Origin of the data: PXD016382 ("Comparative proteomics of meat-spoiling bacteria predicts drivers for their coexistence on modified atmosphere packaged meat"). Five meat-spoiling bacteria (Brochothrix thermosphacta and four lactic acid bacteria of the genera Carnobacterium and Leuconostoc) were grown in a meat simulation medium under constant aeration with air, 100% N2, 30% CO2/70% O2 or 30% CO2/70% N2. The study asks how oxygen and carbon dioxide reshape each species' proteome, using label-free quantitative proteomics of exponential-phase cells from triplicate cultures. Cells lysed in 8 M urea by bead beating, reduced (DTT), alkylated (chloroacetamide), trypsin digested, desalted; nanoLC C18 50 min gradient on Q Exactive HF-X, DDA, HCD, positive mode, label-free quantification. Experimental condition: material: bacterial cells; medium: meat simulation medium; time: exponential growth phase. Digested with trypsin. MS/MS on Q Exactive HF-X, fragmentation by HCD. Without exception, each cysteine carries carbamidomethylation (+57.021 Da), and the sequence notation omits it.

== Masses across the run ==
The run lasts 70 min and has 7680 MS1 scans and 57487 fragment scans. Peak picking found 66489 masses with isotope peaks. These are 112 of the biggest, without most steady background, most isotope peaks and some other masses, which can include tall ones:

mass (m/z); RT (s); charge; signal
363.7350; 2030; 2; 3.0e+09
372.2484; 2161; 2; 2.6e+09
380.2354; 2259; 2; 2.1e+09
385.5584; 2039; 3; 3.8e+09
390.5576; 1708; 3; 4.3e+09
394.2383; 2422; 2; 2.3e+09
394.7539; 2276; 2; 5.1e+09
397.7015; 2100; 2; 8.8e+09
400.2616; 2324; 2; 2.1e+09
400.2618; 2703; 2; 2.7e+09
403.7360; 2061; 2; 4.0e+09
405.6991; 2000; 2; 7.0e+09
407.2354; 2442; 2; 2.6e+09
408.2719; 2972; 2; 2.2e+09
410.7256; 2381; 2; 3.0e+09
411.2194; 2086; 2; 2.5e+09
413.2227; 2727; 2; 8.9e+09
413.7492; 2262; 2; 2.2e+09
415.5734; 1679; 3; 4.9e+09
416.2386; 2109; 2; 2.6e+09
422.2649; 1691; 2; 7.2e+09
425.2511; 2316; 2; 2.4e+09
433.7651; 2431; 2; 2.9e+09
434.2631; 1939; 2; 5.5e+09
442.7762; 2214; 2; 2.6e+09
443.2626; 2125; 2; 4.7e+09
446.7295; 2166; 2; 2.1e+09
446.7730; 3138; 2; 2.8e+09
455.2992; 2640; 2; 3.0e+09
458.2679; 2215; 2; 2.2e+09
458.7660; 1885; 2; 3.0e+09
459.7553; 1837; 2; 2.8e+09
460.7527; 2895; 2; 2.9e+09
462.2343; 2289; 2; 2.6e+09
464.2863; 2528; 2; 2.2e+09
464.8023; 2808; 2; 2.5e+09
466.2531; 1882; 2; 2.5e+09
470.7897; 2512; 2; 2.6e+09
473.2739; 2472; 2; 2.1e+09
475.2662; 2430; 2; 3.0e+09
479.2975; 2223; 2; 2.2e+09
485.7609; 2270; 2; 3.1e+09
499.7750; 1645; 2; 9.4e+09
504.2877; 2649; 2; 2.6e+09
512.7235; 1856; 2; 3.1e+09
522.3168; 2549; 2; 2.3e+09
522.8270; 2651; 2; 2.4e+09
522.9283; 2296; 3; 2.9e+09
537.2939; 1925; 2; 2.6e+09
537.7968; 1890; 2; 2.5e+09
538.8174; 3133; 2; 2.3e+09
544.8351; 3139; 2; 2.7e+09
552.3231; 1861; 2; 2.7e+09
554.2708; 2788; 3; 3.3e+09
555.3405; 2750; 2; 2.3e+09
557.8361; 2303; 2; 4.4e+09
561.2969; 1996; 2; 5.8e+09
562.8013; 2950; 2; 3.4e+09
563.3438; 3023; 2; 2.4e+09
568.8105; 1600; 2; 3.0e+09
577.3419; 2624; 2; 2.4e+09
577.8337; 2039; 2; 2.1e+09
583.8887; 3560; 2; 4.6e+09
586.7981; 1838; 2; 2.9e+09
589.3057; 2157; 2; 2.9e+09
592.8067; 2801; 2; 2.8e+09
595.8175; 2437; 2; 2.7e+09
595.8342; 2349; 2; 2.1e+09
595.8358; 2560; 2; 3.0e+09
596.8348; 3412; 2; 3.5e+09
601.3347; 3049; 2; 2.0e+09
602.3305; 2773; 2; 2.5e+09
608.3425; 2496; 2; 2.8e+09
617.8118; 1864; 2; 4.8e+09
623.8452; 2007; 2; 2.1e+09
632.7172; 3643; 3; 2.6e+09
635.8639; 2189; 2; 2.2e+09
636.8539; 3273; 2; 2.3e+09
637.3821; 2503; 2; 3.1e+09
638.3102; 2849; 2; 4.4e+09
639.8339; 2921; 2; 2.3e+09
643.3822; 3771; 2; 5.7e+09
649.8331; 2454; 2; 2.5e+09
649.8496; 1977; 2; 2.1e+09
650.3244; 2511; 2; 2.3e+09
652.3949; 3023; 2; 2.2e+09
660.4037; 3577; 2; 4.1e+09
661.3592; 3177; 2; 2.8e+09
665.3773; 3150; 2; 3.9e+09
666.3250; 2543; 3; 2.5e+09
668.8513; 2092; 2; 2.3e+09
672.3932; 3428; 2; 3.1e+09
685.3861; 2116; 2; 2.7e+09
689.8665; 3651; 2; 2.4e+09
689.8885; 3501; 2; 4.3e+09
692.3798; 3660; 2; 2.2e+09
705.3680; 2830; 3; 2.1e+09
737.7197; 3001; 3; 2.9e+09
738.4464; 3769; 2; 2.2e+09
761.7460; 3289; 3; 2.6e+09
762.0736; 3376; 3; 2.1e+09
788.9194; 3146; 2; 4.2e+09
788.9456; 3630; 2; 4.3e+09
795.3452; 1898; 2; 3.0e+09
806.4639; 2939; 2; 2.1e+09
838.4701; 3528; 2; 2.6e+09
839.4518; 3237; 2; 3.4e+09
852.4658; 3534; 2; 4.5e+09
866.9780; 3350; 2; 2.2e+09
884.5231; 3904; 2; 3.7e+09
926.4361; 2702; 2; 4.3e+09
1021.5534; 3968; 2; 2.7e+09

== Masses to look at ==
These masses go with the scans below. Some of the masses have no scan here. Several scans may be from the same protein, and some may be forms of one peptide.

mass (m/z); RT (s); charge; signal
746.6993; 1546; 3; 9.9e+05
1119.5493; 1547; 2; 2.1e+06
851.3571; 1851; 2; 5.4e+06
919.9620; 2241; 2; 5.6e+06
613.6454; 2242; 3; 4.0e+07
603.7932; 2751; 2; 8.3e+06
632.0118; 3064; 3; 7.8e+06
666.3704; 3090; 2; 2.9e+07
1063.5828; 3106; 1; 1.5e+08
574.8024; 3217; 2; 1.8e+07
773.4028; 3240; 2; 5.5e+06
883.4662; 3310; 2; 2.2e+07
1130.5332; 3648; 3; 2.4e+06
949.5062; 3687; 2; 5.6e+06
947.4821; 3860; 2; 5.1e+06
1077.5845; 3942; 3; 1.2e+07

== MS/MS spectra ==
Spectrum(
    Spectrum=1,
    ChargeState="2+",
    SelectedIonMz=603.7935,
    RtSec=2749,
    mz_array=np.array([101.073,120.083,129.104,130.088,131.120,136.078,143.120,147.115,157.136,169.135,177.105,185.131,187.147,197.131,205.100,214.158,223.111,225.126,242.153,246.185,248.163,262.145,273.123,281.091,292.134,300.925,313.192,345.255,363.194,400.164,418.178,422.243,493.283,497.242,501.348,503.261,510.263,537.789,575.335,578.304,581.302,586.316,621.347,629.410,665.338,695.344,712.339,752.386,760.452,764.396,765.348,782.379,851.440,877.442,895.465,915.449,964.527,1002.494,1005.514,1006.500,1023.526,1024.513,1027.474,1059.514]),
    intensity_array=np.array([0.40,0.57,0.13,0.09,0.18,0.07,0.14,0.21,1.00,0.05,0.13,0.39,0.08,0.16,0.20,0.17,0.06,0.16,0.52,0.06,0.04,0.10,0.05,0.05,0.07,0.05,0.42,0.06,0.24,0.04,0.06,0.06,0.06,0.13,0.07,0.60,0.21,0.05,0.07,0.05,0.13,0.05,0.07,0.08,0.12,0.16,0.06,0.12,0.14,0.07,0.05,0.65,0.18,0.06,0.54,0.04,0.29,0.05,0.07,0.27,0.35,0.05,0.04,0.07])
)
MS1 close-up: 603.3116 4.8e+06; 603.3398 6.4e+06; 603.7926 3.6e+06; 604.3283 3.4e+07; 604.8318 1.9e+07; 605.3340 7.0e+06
Top hit: FGSYMQAFQK, probability 0.99
Marked peaks: imm. F = 120.083, imm. Q = 101.073, y1 = 147.115, b2 = 205.100, y1-H2O = 129.104, a2 = 177.105, y6 = 752.386, y1-NH3 = 130.088, imm. Y = 136.078, y9 = 1059.514, b3 = 292.134, y5 = 621.347, y4 = 493.283, y3 = 422.243, y8 = 1002.494, y7 = 915.449
Another precursor seems to contribute: AIQLSNAFTDK, charge 2, m/z 604.33; its peaks: b2 = 185.131, y2 = 262.145, b3 = 313.192, y3 = 363.194, y4 = 510.263, y5 = 581.302, y6 = 695.344, y7 = 782.379, y8 = 895.465, y9 = 1023.526

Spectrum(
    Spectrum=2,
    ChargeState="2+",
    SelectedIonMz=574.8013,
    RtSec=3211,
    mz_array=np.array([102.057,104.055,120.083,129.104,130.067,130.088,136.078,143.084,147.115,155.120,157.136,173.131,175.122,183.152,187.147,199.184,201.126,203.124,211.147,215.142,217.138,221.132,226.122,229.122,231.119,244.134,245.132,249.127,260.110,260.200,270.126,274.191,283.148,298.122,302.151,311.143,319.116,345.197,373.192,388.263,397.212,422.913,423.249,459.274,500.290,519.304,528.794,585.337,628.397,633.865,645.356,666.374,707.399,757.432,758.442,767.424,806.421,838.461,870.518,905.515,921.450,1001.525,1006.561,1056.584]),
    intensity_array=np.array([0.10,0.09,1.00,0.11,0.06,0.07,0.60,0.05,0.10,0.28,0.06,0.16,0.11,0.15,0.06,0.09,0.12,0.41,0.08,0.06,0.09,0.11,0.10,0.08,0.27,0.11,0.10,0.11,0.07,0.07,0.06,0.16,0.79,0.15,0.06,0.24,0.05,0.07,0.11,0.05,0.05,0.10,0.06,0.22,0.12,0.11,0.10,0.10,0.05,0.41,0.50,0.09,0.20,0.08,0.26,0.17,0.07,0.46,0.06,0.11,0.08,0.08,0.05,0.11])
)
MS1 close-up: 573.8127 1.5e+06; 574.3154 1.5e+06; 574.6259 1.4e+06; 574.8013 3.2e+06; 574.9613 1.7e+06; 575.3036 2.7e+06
Top hit: FYATFMQIK, probability 0.99
Marked peaks: imm. F = 120.083, a2 = 283.148, imm. Y = 136.078, y7 = 838.461, b2 = 311.143, y6 = 767.424, y1-H2O = 129.104, y4 = 519.304, y1 = 147.115, imm. M = 104.055, y5 = 666.374, y8 = 1001.525, y2 = 260.200, y1-NH3 = 130.088, y3 = 388.263
Another precursor seems to contribute: AATFIWGAGVR, charge 2, m/z 574.82; its peaks: b2 = 143.084, y1 = 175.122, b3 = 244.134, y2 = 274.191, y5 = 459.274, y6 = 645.356, y7 = 758.442, y8 = 905.515, y9 = 1006.561

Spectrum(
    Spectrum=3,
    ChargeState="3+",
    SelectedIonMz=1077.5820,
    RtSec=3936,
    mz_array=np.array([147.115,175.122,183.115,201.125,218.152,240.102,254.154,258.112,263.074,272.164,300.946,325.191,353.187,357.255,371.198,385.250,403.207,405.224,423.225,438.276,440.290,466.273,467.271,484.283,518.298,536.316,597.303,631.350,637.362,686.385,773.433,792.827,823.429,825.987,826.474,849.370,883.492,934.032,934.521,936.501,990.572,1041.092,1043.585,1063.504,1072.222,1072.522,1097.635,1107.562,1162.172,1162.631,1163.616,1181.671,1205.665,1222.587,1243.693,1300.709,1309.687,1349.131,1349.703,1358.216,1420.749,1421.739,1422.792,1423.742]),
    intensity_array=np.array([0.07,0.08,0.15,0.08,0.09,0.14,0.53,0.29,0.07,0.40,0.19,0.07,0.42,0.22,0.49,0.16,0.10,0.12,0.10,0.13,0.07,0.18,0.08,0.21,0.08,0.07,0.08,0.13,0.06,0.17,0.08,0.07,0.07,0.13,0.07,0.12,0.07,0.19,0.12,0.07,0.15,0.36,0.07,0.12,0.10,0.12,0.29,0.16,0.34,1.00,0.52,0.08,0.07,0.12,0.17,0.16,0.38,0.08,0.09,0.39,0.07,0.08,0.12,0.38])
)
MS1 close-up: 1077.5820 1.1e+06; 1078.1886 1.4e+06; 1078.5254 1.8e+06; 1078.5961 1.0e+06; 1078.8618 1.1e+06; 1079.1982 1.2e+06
Top hit: LSALMDNYELTLTDALERPALTLPIEEAK, probability 0.99
Marked peaks: b3-H2O = 254.154, b3 = 272.164, y24++ = 1358.216, y25++ = 1423.742, y19++ = 1041.092, y21++ = 1162.172, y20++ = 1097.635, a4 = 357.255, y17++ = 934.032, y6 = 686.385, y22++ = 1243.693, y23++ = 1300.709, b4 = 385.250, y18++ = 990.572, b2-H2O = 183.115, y15++ = 825.987, internal-SALM = 403.207, y24-NH3++ = 1349.703, y2 = 218.152, b2 = 201.125, y1 = 147.115, y16++ = 883.492

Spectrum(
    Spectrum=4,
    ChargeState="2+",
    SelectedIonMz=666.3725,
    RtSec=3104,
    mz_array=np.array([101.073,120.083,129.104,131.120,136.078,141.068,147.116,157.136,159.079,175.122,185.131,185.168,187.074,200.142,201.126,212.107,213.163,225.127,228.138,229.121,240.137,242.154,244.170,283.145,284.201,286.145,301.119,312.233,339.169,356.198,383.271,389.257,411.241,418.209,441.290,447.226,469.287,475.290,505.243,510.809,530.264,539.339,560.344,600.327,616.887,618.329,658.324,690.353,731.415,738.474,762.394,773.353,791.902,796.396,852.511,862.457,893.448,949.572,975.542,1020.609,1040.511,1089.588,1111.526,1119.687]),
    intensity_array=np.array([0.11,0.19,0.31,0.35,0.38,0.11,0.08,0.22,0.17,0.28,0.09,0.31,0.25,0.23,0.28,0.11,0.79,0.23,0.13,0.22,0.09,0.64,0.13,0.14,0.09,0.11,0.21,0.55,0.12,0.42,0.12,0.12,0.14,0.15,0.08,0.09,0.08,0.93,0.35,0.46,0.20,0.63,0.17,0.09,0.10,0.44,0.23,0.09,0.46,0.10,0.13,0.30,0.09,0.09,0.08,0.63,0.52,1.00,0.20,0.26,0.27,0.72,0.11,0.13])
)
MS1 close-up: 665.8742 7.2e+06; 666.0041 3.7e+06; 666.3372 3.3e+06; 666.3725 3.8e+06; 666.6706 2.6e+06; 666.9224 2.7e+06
Top hit: LQNLMLLSGGER with an M+1 precursor, probability 0.99
Marked peaks: y10 = 1089.588, b2 = 242.154, y8 = 862.457, y7 = 731.415, y6 = 618.329, b3 = 356.198, y5 = 505.243, y1 = 175.122, b2-NH3 = 225.127, y9 = 975.542, y4 = 418.209, b3-NH3 = 339.169, imm. Q = 101.073, b5 = 600.327, b4 = 469.287, a4 = 441.290

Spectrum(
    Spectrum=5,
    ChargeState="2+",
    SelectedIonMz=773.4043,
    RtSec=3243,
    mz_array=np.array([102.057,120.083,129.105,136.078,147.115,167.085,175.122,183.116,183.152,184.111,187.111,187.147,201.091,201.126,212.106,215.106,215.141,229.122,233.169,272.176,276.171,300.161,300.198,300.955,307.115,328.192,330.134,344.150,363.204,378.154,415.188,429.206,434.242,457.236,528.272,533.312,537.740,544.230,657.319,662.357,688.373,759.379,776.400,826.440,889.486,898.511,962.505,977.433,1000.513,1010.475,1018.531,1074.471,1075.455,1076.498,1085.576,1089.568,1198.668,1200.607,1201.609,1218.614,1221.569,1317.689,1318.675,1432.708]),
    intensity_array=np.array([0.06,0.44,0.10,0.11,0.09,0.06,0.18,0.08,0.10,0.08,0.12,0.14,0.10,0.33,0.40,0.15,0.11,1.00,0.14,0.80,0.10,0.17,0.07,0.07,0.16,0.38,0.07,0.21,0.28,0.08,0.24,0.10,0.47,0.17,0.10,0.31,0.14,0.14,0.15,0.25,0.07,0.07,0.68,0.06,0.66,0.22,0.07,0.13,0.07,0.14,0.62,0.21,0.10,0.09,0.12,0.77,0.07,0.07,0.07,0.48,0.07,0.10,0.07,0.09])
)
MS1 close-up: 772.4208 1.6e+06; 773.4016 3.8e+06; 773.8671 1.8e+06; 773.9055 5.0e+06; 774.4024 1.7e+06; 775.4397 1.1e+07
Top hit: IDVEAELNEVASTR, probability 0.99
Marked peaks: b2 = 229.122, y10 = 1089.568, y7 = 776.400, y8 = 889.486, y9 = 1018.531, y11 = 1218.614, y4 = 434.242, b3 = 328.192, a2 = 201.126, y5 = 533.312, y3 = 363.204, y6 = 662.357, internal-DVEA = 415.188, internal-DVE = 344.150, y1 = 175.122, b4 = 457.236, internal-VEA = 300.161, b6 = 657.319, internal-DV = 215.106, internal-DV-CO = 187.111, internal-EA = 201.091, y12 = 1317.689, internal-VEAE = 429.206, y2 = 276.171, b5 = 528.272, y13 = 1432.708, internal-EAE = 330.134, y11-H2O M+1 = 1201.609, y7-NH3 = 759.379, y11-H2O = 1200.607, a3 = 300.198, y9-H2O = 1000.513, imm. E = 102.057

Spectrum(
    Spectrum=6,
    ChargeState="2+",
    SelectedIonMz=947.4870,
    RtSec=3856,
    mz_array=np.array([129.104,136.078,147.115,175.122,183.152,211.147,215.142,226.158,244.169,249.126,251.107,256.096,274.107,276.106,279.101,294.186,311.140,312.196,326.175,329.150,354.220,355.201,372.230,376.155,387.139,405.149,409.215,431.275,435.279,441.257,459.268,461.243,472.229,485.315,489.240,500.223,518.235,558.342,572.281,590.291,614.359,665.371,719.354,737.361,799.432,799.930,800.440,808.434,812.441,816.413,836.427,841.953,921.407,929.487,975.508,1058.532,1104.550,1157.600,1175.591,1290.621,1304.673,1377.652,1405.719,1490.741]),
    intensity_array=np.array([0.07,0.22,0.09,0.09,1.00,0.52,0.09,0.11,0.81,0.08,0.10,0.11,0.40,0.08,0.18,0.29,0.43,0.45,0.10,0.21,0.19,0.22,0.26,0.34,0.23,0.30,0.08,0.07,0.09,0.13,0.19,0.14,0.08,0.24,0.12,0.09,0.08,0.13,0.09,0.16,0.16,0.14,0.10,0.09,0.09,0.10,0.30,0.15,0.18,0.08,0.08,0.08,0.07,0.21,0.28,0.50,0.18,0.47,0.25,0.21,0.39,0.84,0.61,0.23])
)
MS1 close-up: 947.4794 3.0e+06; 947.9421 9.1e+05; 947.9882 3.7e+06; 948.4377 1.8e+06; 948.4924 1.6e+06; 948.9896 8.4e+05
Top hit: YDPITFVEEWEIQPK, probability 0.90
Marked peaks: internal-PI-CO = 183.152, y2 = 244.169, y11 = 1405.719, internal-PI = 211.147, y8 = 1058.532, y9 = 1157.600, internal-PIT = 312.196, y10 = 1304.673, b3 = 376.155, y6 = 800.440, internal-PIT-H2O = 294.186, y3 = 372.230, y4 = 485.315, y3-NH3 = 355.201, imm. Y = 136.078, y7 = 929.487, y3-H2O = 354.220, internal-PITF = 459.268, b2 = 279.101, b5 = 590.291, y5 = 614.359, y13++ = 808.434, a4 = 461.243, b4 = 489.240, y2-H2O = 226.158, b6-H2O = 719.354, internal-DPI = 326.175, a2 = 251.107, y13-H2O++ M+1 = 799.930, y1 = 147.115, b6 = 737.361, internal-IT = 215.142, b5-H2O = 572.281, y13-H2O++ = 799.432, b7 = 836.427, internal-TF = 249.126, y1-H2O = 129.104
Another precursor seems to contribute: ESGMISDAEYFTEFLR, charge 2, m/z 947.94; its peaks: y1 = 175.122, b3 = 274.107, b4 = 405.149, y3 = 435.279, b5 = 518.235, y5 = 665.371, y6 = 812.441, y7 = 975.508, y8 = 1104.550, y9 = 1175.591, y10 = 1290.621, y11 = 1377.652, y12 = 1490.741

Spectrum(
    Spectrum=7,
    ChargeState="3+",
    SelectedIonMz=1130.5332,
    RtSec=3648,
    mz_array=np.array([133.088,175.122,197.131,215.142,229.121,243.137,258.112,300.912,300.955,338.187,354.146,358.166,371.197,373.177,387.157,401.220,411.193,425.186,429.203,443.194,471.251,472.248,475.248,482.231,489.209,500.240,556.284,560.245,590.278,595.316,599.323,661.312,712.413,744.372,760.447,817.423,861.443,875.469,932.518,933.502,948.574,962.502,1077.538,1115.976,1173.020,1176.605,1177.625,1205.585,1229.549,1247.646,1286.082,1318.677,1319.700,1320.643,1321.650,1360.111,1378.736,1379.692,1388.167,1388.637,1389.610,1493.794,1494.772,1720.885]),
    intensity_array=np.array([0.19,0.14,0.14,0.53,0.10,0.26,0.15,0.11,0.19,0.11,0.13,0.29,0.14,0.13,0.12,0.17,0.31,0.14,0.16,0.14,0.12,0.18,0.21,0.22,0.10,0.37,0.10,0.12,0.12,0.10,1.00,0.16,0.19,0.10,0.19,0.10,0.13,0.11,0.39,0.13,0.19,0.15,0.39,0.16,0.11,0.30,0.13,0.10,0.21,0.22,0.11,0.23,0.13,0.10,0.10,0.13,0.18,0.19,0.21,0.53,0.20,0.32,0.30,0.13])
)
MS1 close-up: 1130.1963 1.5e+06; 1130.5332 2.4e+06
Top hit: EIADALGFINISCQGYEADDCLGTLADHYR with an M+2 precursor, probability 0.85 or anything else, probability 0.15
Marked peaks: a2 = 215.142, b5 = 500.240, b4-H2O = 411.193, b2 = 243.137, b5-H2O = 482.231, y21++ = 1229.549, y3 = 475.248, a5 = 472.248, b4 = 429.203, y5 = 661.312, y19++ = 1115.976, internal-ADA = 258.112, internal-IADA = 371.197, y1 = 175.122, y4 = 590.278, y2 = 338.187, y22++ = 1286.082, y10 = 1205.585, b6-H2O = 595.316, b8 = 817.423

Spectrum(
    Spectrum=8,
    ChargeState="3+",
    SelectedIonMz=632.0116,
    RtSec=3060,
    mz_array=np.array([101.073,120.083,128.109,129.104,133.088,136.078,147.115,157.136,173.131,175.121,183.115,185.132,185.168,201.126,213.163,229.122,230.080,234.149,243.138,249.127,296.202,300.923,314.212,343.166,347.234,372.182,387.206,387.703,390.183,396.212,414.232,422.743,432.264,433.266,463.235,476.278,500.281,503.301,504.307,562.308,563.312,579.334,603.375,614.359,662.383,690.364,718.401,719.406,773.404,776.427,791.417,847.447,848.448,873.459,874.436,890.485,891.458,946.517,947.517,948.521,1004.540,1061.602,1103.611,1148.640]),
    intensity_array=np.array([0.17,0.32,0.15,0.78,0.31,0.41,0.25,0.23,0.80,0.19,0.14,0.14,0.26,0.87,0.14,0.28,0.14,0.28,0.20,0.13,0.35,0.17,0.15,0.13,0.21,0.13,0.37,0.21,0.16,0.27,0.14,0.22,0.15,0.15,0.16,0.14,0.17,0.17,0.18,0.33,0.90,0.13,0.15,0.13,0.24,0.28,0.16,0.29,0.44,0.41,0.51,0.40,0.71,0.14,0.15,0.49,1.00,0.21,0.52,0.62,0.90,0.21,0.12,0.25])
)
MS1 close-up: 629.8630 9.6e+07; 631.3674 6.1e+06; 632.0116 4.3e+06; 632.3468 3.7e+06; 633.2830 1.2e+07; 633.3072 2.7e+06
Top hit: KYGNVQTVIDNVSELSK, probability 0.99
Marked peaks: y8 = 891.458, y9 = 1004.540, y5 = 563.312, internal-TV = 201.126, internal-TV-CO = 173.131, y1-H2O = 129.104, precursor++ = 947.517, b7 = 791.417, b8 = 890.485, b7-H2O = 773.404, y7 = 776.427, imm. Y = 136.078, b7-H2O++ = 387.206, internal-TVI-H2O = 296.202, b5 = 562.308, internal-ID = 229.122, b6 = 690.364, y2 = 234.149, b7++ = 396.212, internal-VI-CO = 185.168, y1 = 147.115, y6 = 662.383, y3 = 347.234, b7-NH3++ = 387.703, internal-EL = 243.138, imm. Q = 101.073, b4 = 463.235, internal-TVI = 314.212, y8-NH3 = 874.436, b8-NH3 = 873.459, internal-TV-H2O = 183.115, internal-VI = 213.163, y4 = 476.278, internal-DN = 230.080, internal-IDN = 343.166, y10 = 1103.611

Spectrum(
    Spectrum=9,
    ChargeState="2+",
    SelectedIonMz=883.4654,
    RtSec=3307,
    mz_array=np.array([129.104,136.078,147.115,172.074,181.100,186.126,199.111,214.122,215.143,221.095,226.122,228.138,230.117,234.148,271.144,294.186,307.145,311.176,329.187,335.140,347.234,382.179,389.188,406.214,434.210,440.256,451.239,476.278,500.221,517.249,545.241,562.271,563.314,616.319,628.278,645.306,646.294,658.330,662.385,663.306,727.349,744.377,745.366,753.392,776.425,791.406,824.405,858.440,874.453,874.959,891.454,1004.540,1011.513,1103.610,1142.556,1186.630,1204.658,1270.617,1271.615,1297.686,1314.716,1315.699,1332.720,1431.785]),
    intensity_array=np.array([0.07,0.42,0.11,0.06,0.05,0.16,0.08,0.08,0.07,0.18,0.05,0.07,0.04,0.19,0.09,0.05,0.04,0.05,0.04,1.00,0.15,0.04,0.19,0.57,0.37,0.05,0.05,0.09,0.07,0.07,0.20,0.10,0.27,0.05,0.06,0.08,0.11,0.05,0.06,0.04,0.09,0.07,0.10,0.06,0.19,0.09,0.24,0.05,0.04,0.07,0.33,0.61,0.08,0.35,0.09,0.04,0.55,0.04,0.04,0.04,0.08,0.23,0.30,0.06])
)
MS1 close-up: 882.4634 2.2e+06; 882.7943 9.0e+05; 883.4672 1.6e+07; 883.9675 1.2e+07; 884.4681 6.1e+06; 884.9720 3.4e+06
Compared with scan 8, the neutral mass is about 128.10 Da lighter. Recurring here: scan 8's y3, y4, y5, y6, y7, y8, y9 and y10. Moved by the same mass: scan 8's b4 to 335.140 (b3 here), b5 to 434.210 (b4 here), b6 to 562.271 (b5 here).
Top hit: YGNVQTVIDNVSELSK, probability 0.99
Marked peaks: b3 = 335.140, y9 = 1004.540, a4 = 406.214, y11 = 1204.658, imm. Y = 136.078, b4 = 434.210, y10 = 1103.610, y8 = 891.454, y12 = 1332.720, y5 = 563.314, y12-NH3 = 1315.699, b5-NH3 = 545.241, y2 = 234.148, y7 = 776.425, b2 = 221.095, internal-NV-CO = 186.126, y3 = 347.234, y1 = 147.115, b6-NH3 = 646.294, b7-NH3 = 745.366, b5 = 562.271, internal-GNV = 271.144, y4 = 476.278, internal-NV = 214.122, y12-H2O = 1314.716, b6-H2O = 645.306, internal-VQ = 228.138, precursor-NH3++ = 874.959, y1-H2O = 129.104, b7-H2O = 744.377, y13 = 1431.785, internal-GN = 172.074, y6 = 662.385, b8-NH3 = 858.440, internal-VQT-H2O = 311.176, internal-VQT = 329.187, internal-QT = 230.117, precursor-H2O++ = 874.453, a3 = 307.145

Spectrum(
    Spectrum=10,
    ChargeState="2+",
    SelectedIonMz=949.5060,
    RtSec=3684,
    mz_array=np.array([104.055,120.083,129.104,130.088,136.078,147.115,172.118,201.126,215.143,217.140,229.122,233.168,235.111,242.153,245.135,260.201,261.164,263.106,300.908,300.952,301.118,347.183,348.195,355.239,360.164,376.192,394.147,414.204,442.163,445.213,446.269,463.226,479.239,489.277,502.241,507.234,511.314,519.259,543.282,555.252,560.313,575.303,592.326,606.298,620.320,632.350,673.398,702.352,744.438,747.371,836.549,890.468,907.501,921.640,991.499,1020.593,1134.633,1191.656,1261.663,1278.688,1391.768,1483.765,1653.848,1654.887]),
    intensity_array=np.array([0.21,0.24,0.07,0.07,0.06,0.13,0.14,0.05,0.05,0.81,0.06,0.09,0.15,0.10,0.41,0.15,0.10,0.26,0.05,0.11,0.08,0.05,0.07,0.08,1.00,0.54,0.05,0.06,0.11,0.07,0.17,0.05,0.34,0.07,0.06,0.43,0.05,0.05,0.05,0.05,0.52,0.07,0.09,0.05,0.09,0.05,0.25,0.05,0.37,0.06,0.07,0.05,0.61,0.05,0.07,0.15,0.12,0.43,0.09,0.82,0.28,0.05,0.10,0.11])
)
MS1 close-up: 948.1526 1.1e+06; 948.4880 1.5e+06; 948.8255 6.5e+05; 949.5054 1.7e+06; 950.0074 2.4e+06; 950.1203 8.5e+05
Top hit: MIDFLSGNIYAINGEIK, probability 0.99
Marked peaks: b3 = 360.164, y12 = 1278.688, a2 = 217.140, y8 = 907.501, internal-IDF = 376.192, y5 = 560.313, b4 = 507.234, y11 = 1191.656, b2 = 245.135, y7 = 744.438, a4 = 479.239, y13 = 1391.768, internal-DF = 263.106, y6 = 673.398, imm. F = 120.083, imm. M = 104.055, y4 = 446.269, internal-YA = 235.111, y2 = 260.201, y9 = 1020.593, y1 = 147.115, y10 = 1134.633, internal-FL = 261.164, b5 = 620.320, internal-FL-CO = 233.168, a5 = 592.326, y12-NH3 = 1261.663, internal-NGE = 301.118, y1-H2O = 129.104, y1-NH3 = 130.088, b9 = 991.499, internal-FLS = 348.195, internal-IDFL = 489.277, internal-ID = 229.122, imm. Y = 136.078, internal-INGE = 414.204, y5-NH3 = 543.282, internal-DFLS = 463.226, internal-LS = 201.126, y8-NH3 = 890.468

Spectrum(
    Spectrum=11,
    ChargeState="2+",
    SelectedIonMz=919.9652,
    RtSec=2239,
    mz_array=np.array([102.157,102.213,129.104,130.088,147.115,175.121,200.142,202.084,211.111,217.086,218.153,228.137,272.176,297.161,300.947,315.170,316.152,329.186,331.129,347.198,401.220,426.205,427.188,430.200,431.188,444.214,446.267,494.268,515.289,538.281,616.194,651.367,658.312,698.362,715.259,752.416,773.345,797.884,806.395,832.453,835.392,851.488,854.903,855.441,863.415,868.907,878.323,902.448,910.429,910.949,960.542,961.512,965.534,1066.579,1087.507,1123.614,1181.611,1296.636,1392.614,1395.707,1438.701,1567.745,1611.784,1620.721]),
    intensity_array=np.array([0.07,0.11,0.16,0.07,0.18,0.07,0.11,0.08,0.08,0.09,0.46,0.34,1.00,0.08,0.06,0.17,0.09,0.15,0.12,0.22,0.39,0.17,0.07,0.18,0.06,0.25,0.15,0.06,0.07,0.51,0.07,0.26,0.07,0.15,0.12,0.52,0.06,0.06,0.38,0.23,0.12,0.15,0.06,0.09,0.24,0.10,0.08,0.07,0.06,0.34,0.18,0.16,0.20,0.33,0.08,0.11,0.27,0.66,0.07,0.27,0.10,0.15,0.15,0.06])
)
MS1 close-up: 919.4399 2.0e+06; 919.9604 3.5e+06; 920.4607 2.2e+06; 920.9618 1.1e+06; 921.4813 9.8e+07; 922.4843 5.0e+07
Top hit: INSEVDDTNVTLHEPR, probability 0.99
Marked peaks: y2 = 272.176, y11 = 1296.636, y6 = 752.416, y4 = 538.281, y3 = 401.220, y14++ = 806.395, precursor-H2O++ = 910.949, b2 = 228.137, y9 = 1066.579, y10 = 1181.611, y12 = 1395.707, y5 = 651.367, b4 = 444.214, y15++ = 863.415, y8 = 965.534, internal-NSEV = 430.200, b3 = 315.170, b4-H2O = 426.205, b14 = 1567.745, y14 = 1611.784, y7 = 851.488, y12++ = 698.362, internal-NSE = 331.129, a2 = 200.142, b13 = 1438.701, internal-SE = 217.086, internal-SEV = 316.152, internal-NS = 202.084, b2-NH3 = 211.111, b3-H2O = 297.161, b10 = 1087.507, b4-NH3 = 427.188, y1 = 175.121, b6 = 658.312, b7 = 773.345, y15-NH3++ = 854.903, y14-NH3++ = 797.884

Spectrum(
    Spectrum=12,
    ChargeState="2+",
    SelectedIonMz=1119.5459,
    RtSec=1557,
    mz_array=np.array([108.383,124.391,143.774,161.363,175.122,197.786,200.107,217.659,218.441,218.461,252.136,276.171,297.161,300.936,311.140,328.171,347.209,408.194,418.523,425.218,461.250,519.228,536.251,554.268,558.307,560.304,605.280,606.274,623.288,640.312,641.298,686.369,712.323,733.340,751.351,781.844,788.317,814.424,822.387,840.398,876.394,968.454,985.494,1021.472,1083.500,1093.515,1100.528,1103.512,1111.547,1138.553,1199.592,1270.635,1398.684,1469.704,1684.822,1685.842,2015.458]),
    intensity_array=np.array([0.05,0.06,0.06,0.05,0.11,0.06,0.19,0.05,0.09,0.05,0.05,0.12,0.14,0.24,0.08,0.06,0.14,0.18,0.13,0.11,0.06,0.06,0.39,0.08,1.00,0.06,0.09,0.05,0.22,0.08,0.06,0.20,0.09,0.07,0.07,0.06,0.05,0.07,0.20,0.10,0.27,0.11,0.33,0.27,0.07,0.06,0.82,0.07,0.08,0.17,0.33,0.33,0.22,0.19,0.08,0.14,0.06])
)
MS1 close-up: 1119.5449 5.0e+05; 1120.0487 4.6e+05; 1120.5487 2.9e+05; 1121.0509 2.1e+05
Top hit: EPAQQSQAQAVN(+0.98)GNQQPNATR, probability 0.98
Marked peaks: y5 = 558.307, y10 = 1100.528, b5-H2O = 536.251, y12 = 1270.635, y9 = 985.494, y11 = 1199.592, b10-H2O = 1021.472, b6-H2O = 623.288, y13 = 1398.684, b8-H2O = 822.387, y6 = 686.369, internal-AQ = 200.107, y14 = 1469.704, b4-H2O = 408.194, b11 = 1138.553, internal-PAQ = 297.161, y3 = 347.209, y2 = 276.171, b9 = 968.454, y1 = 175.122, internal-PAQQ = 425.218, b8 = 840.398, b5 = 554.268, internal-PAQQSQ = 640.312, y16 = 1684.822, y10-NH3 = 1083.500, b7-H2O = 751.351, y7 = 814.424, b6 = 641.298, y4 = 461.250

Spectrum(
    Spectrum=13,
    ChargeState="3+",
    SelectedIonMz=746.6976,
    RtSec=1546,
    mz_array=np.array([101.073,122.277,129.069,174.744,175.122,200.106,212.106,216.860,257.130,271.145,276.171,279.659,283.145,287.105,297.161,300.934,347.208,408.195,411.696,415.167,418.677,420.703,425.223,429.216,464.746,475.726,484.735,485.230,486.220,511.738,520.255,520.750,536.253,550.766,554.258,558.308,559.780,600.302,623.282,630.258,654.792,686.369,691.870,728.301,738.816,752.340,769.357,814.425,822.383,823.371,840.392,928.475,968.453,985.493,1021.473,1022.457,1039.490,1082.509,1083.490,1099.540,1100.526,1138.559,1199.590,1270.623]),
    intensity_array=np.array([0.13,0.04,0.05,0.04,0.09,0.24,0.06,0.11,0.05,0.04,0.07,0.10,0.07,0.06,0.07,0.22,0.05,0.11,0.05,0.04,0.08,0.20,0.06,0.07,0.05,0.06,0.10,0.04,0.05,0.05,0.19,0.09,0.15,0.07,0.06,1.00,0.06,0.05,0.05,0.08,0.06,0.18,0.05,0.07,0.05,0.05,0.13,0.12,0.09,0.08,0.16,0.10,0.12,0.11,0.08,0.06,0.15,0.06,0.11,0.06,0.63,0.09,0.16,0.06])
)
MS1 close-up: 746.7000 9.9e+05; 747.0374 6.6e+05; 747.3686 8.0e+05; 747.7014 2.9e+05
Same neutral mass as scan 12, at another charge and at about the same time. The peaks in common include that scan's y3, y5, y6, y7, y9, y10, y11 and y12.
Top hit: EPAQQSQAQAVN(+0.98)GNQQPNATR, probability 0.99
Marked peaks: y5 = 558.308, y10 = 1100.526, internal-AQ = 200.106, y6 = 686.369, b8 = 840.392, y11 = 1199.590, b10 = 1039.490, b5-H2O = 536.253, imm. Q = 101.073, b7 = 769.357, b9 = 968.453, y7 = 814.425, y9 = 985.493, b4-H2O = 408.195, y10-NH3 = 1083.490, y5++ = 279.659, y9-NH3++ = 484.735, y8 = 928.475, y1 = 175.122, b8-H2O = 822.383, b11 = 1138.559, b8-NH3 = 823.371, b10-H2O = 1021.473, internal-PAQ = 297.161, y2 = 276.171, internal-PNA = 283.145, y10++ = 550.766, y10-H2O = 1082.509, internal-N(+0.98)GN = 287.105, internal-PN = 212.106, y12 = 1270.623, b10-NH3 = 1022.457, b5 = 554.258, internal-PAQQ = 425.223, y3 = 347.208, b6-H2O = 623.282, y11++ = 600.302, b7-NH3 = 752.340, internal-QQ = 257.130, y8++ = 464.746, y5-NH3++ = 271.145

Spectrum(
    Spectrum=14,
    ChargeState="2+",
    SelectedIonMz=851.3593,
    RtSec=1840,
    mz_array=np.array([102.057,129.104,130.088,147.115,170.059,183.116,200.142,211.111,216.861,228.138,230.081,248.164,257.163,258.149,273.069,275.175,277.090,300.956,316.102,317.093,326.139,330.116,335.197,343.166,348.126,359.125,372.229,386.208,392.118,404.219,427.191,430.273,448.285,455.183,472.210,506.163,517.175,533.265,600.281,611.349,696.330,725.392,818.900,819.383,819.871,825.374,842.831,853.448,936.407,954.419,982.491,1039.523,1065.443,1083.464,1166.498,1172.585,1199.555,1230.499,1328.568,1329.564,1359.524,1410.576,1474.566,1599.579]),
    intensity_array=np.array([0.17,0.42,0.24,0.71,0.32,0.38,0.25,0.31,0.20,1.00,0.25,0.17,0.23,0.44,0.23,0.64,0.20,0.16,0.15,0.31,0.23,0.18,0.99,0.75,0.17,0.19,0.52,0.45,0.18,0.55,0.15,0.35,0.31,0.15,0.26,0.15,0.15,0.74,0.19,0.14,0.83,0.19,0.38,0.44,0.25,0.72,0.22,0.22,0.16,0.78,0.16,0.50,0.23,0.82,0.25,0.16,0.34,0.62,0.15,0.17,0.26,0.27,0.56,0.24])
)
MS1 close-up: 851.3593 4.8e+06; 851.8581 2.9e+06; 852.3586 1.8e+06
Top hit: LNDEM(+15.99)EEEYEEQK, probability 0.99
Marked peaks: b2 = 228.138, y5 = 696.330, y8 = 1083.464, y7 = 954.419, b3 = 343.166, y4 = 533.265, y6 = 825.374, y1 = 147.115, y2 = 275.175, y9 = 1230.499, y11 = 1474.566, y3 = 404.219, y3-H2O = 386.208, y2-NH3 = 258.149, y1-H2O = 129.104, b2-NH3 = 211.111, y11-CH4SO = 1410.576, b4 = 472.210, y9-CH4SO = 1166.498, a2 = 200.142, internal-ND = 230.081, y1-NH3 = 130.088, y8-H2O = 1065.443, y2-H2O = 257.163, b3-NH3 = 326.139, internal-EM(+15.99) = 277.090, internal-NDE = 359.125, internal-DEM(+15.99) = 392.118, imm. E = 102.057, y7-H2O = 936.407, b4-NH3 = 455.183, internal-NDEM(+15.99) = 506.163

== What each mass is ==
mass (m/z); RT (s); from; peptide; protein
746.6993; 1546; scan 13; EPAQQSQAQAVN(+0.98)GNQQPNATR; sepF
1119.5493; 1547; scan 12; EPAQQSQAQAVN(+0.98)GNQQPNATR; sepF
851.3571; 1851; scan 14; LNDEM(+15.99)EEEYEEQK; sepF
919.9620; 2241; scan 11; INSEVDDTNVTLHEPR; sepF
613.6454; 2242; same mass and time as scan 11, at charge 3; INSEVDDTNVTLHEPR; sepF
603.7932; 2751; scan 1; FGSYMQAFQK; smc
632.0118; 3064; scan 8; KYGNVQTVIDNVSELSK; 5'-3' exonuclease (A0A1D2L3G5)
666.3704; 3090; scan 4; LQNLMLLSGGER with an M+1 precursor; smc
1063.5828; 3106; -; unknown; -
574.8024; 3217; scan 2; FYATFMQIK; smc
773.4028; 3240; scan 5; IDVEAELNEVASTR; smc
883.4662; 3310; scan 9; YGNVQTVIDNVSELSK; 5'-3' exonuclease (A0A1D2L3G5)
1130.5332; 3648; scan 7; EIADALGFINISCQGYEADDCLGTLADHYR with an M+2 precursor; 5'-3' exonuclease (A0A1D2L3G5)
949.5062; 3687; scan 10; MIDFLSGNIYAINGEIK; sepF
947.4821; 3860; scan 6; YDPITFVEEWEIQPK; 5'-3' exonuclease (A0A1D2L3G5)
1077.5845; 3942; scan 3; LSALMDNYELTLTDALERPALTLPIEEAK; smc

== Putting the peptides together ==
- Scans 1, 2, 3, 4 and 5: 5 peptides of Chromosome partition protein Smc (smc, A0A1D2JXC4). These scans cover residues 897-910, 942-970, 1033-1041, 1083-1094 and 1131-1140 of its 1187 residues.
- Scans 6, 7, 8 and 9: 4 peptides of 5'-3' exonuclease (CNY62_10835, A0A1D2L3G5). These scans cover residues 87-116, 154-168 and 201-217 of its 282 residues.
- Scans 10, 11, 12, 13 and 14: 4 peptides of Cell division protein SepF (sepF, A0A1D2LWH4). These scans cover residues 13-25, 33-53, 72-87 and 120-136 of its 165 residues.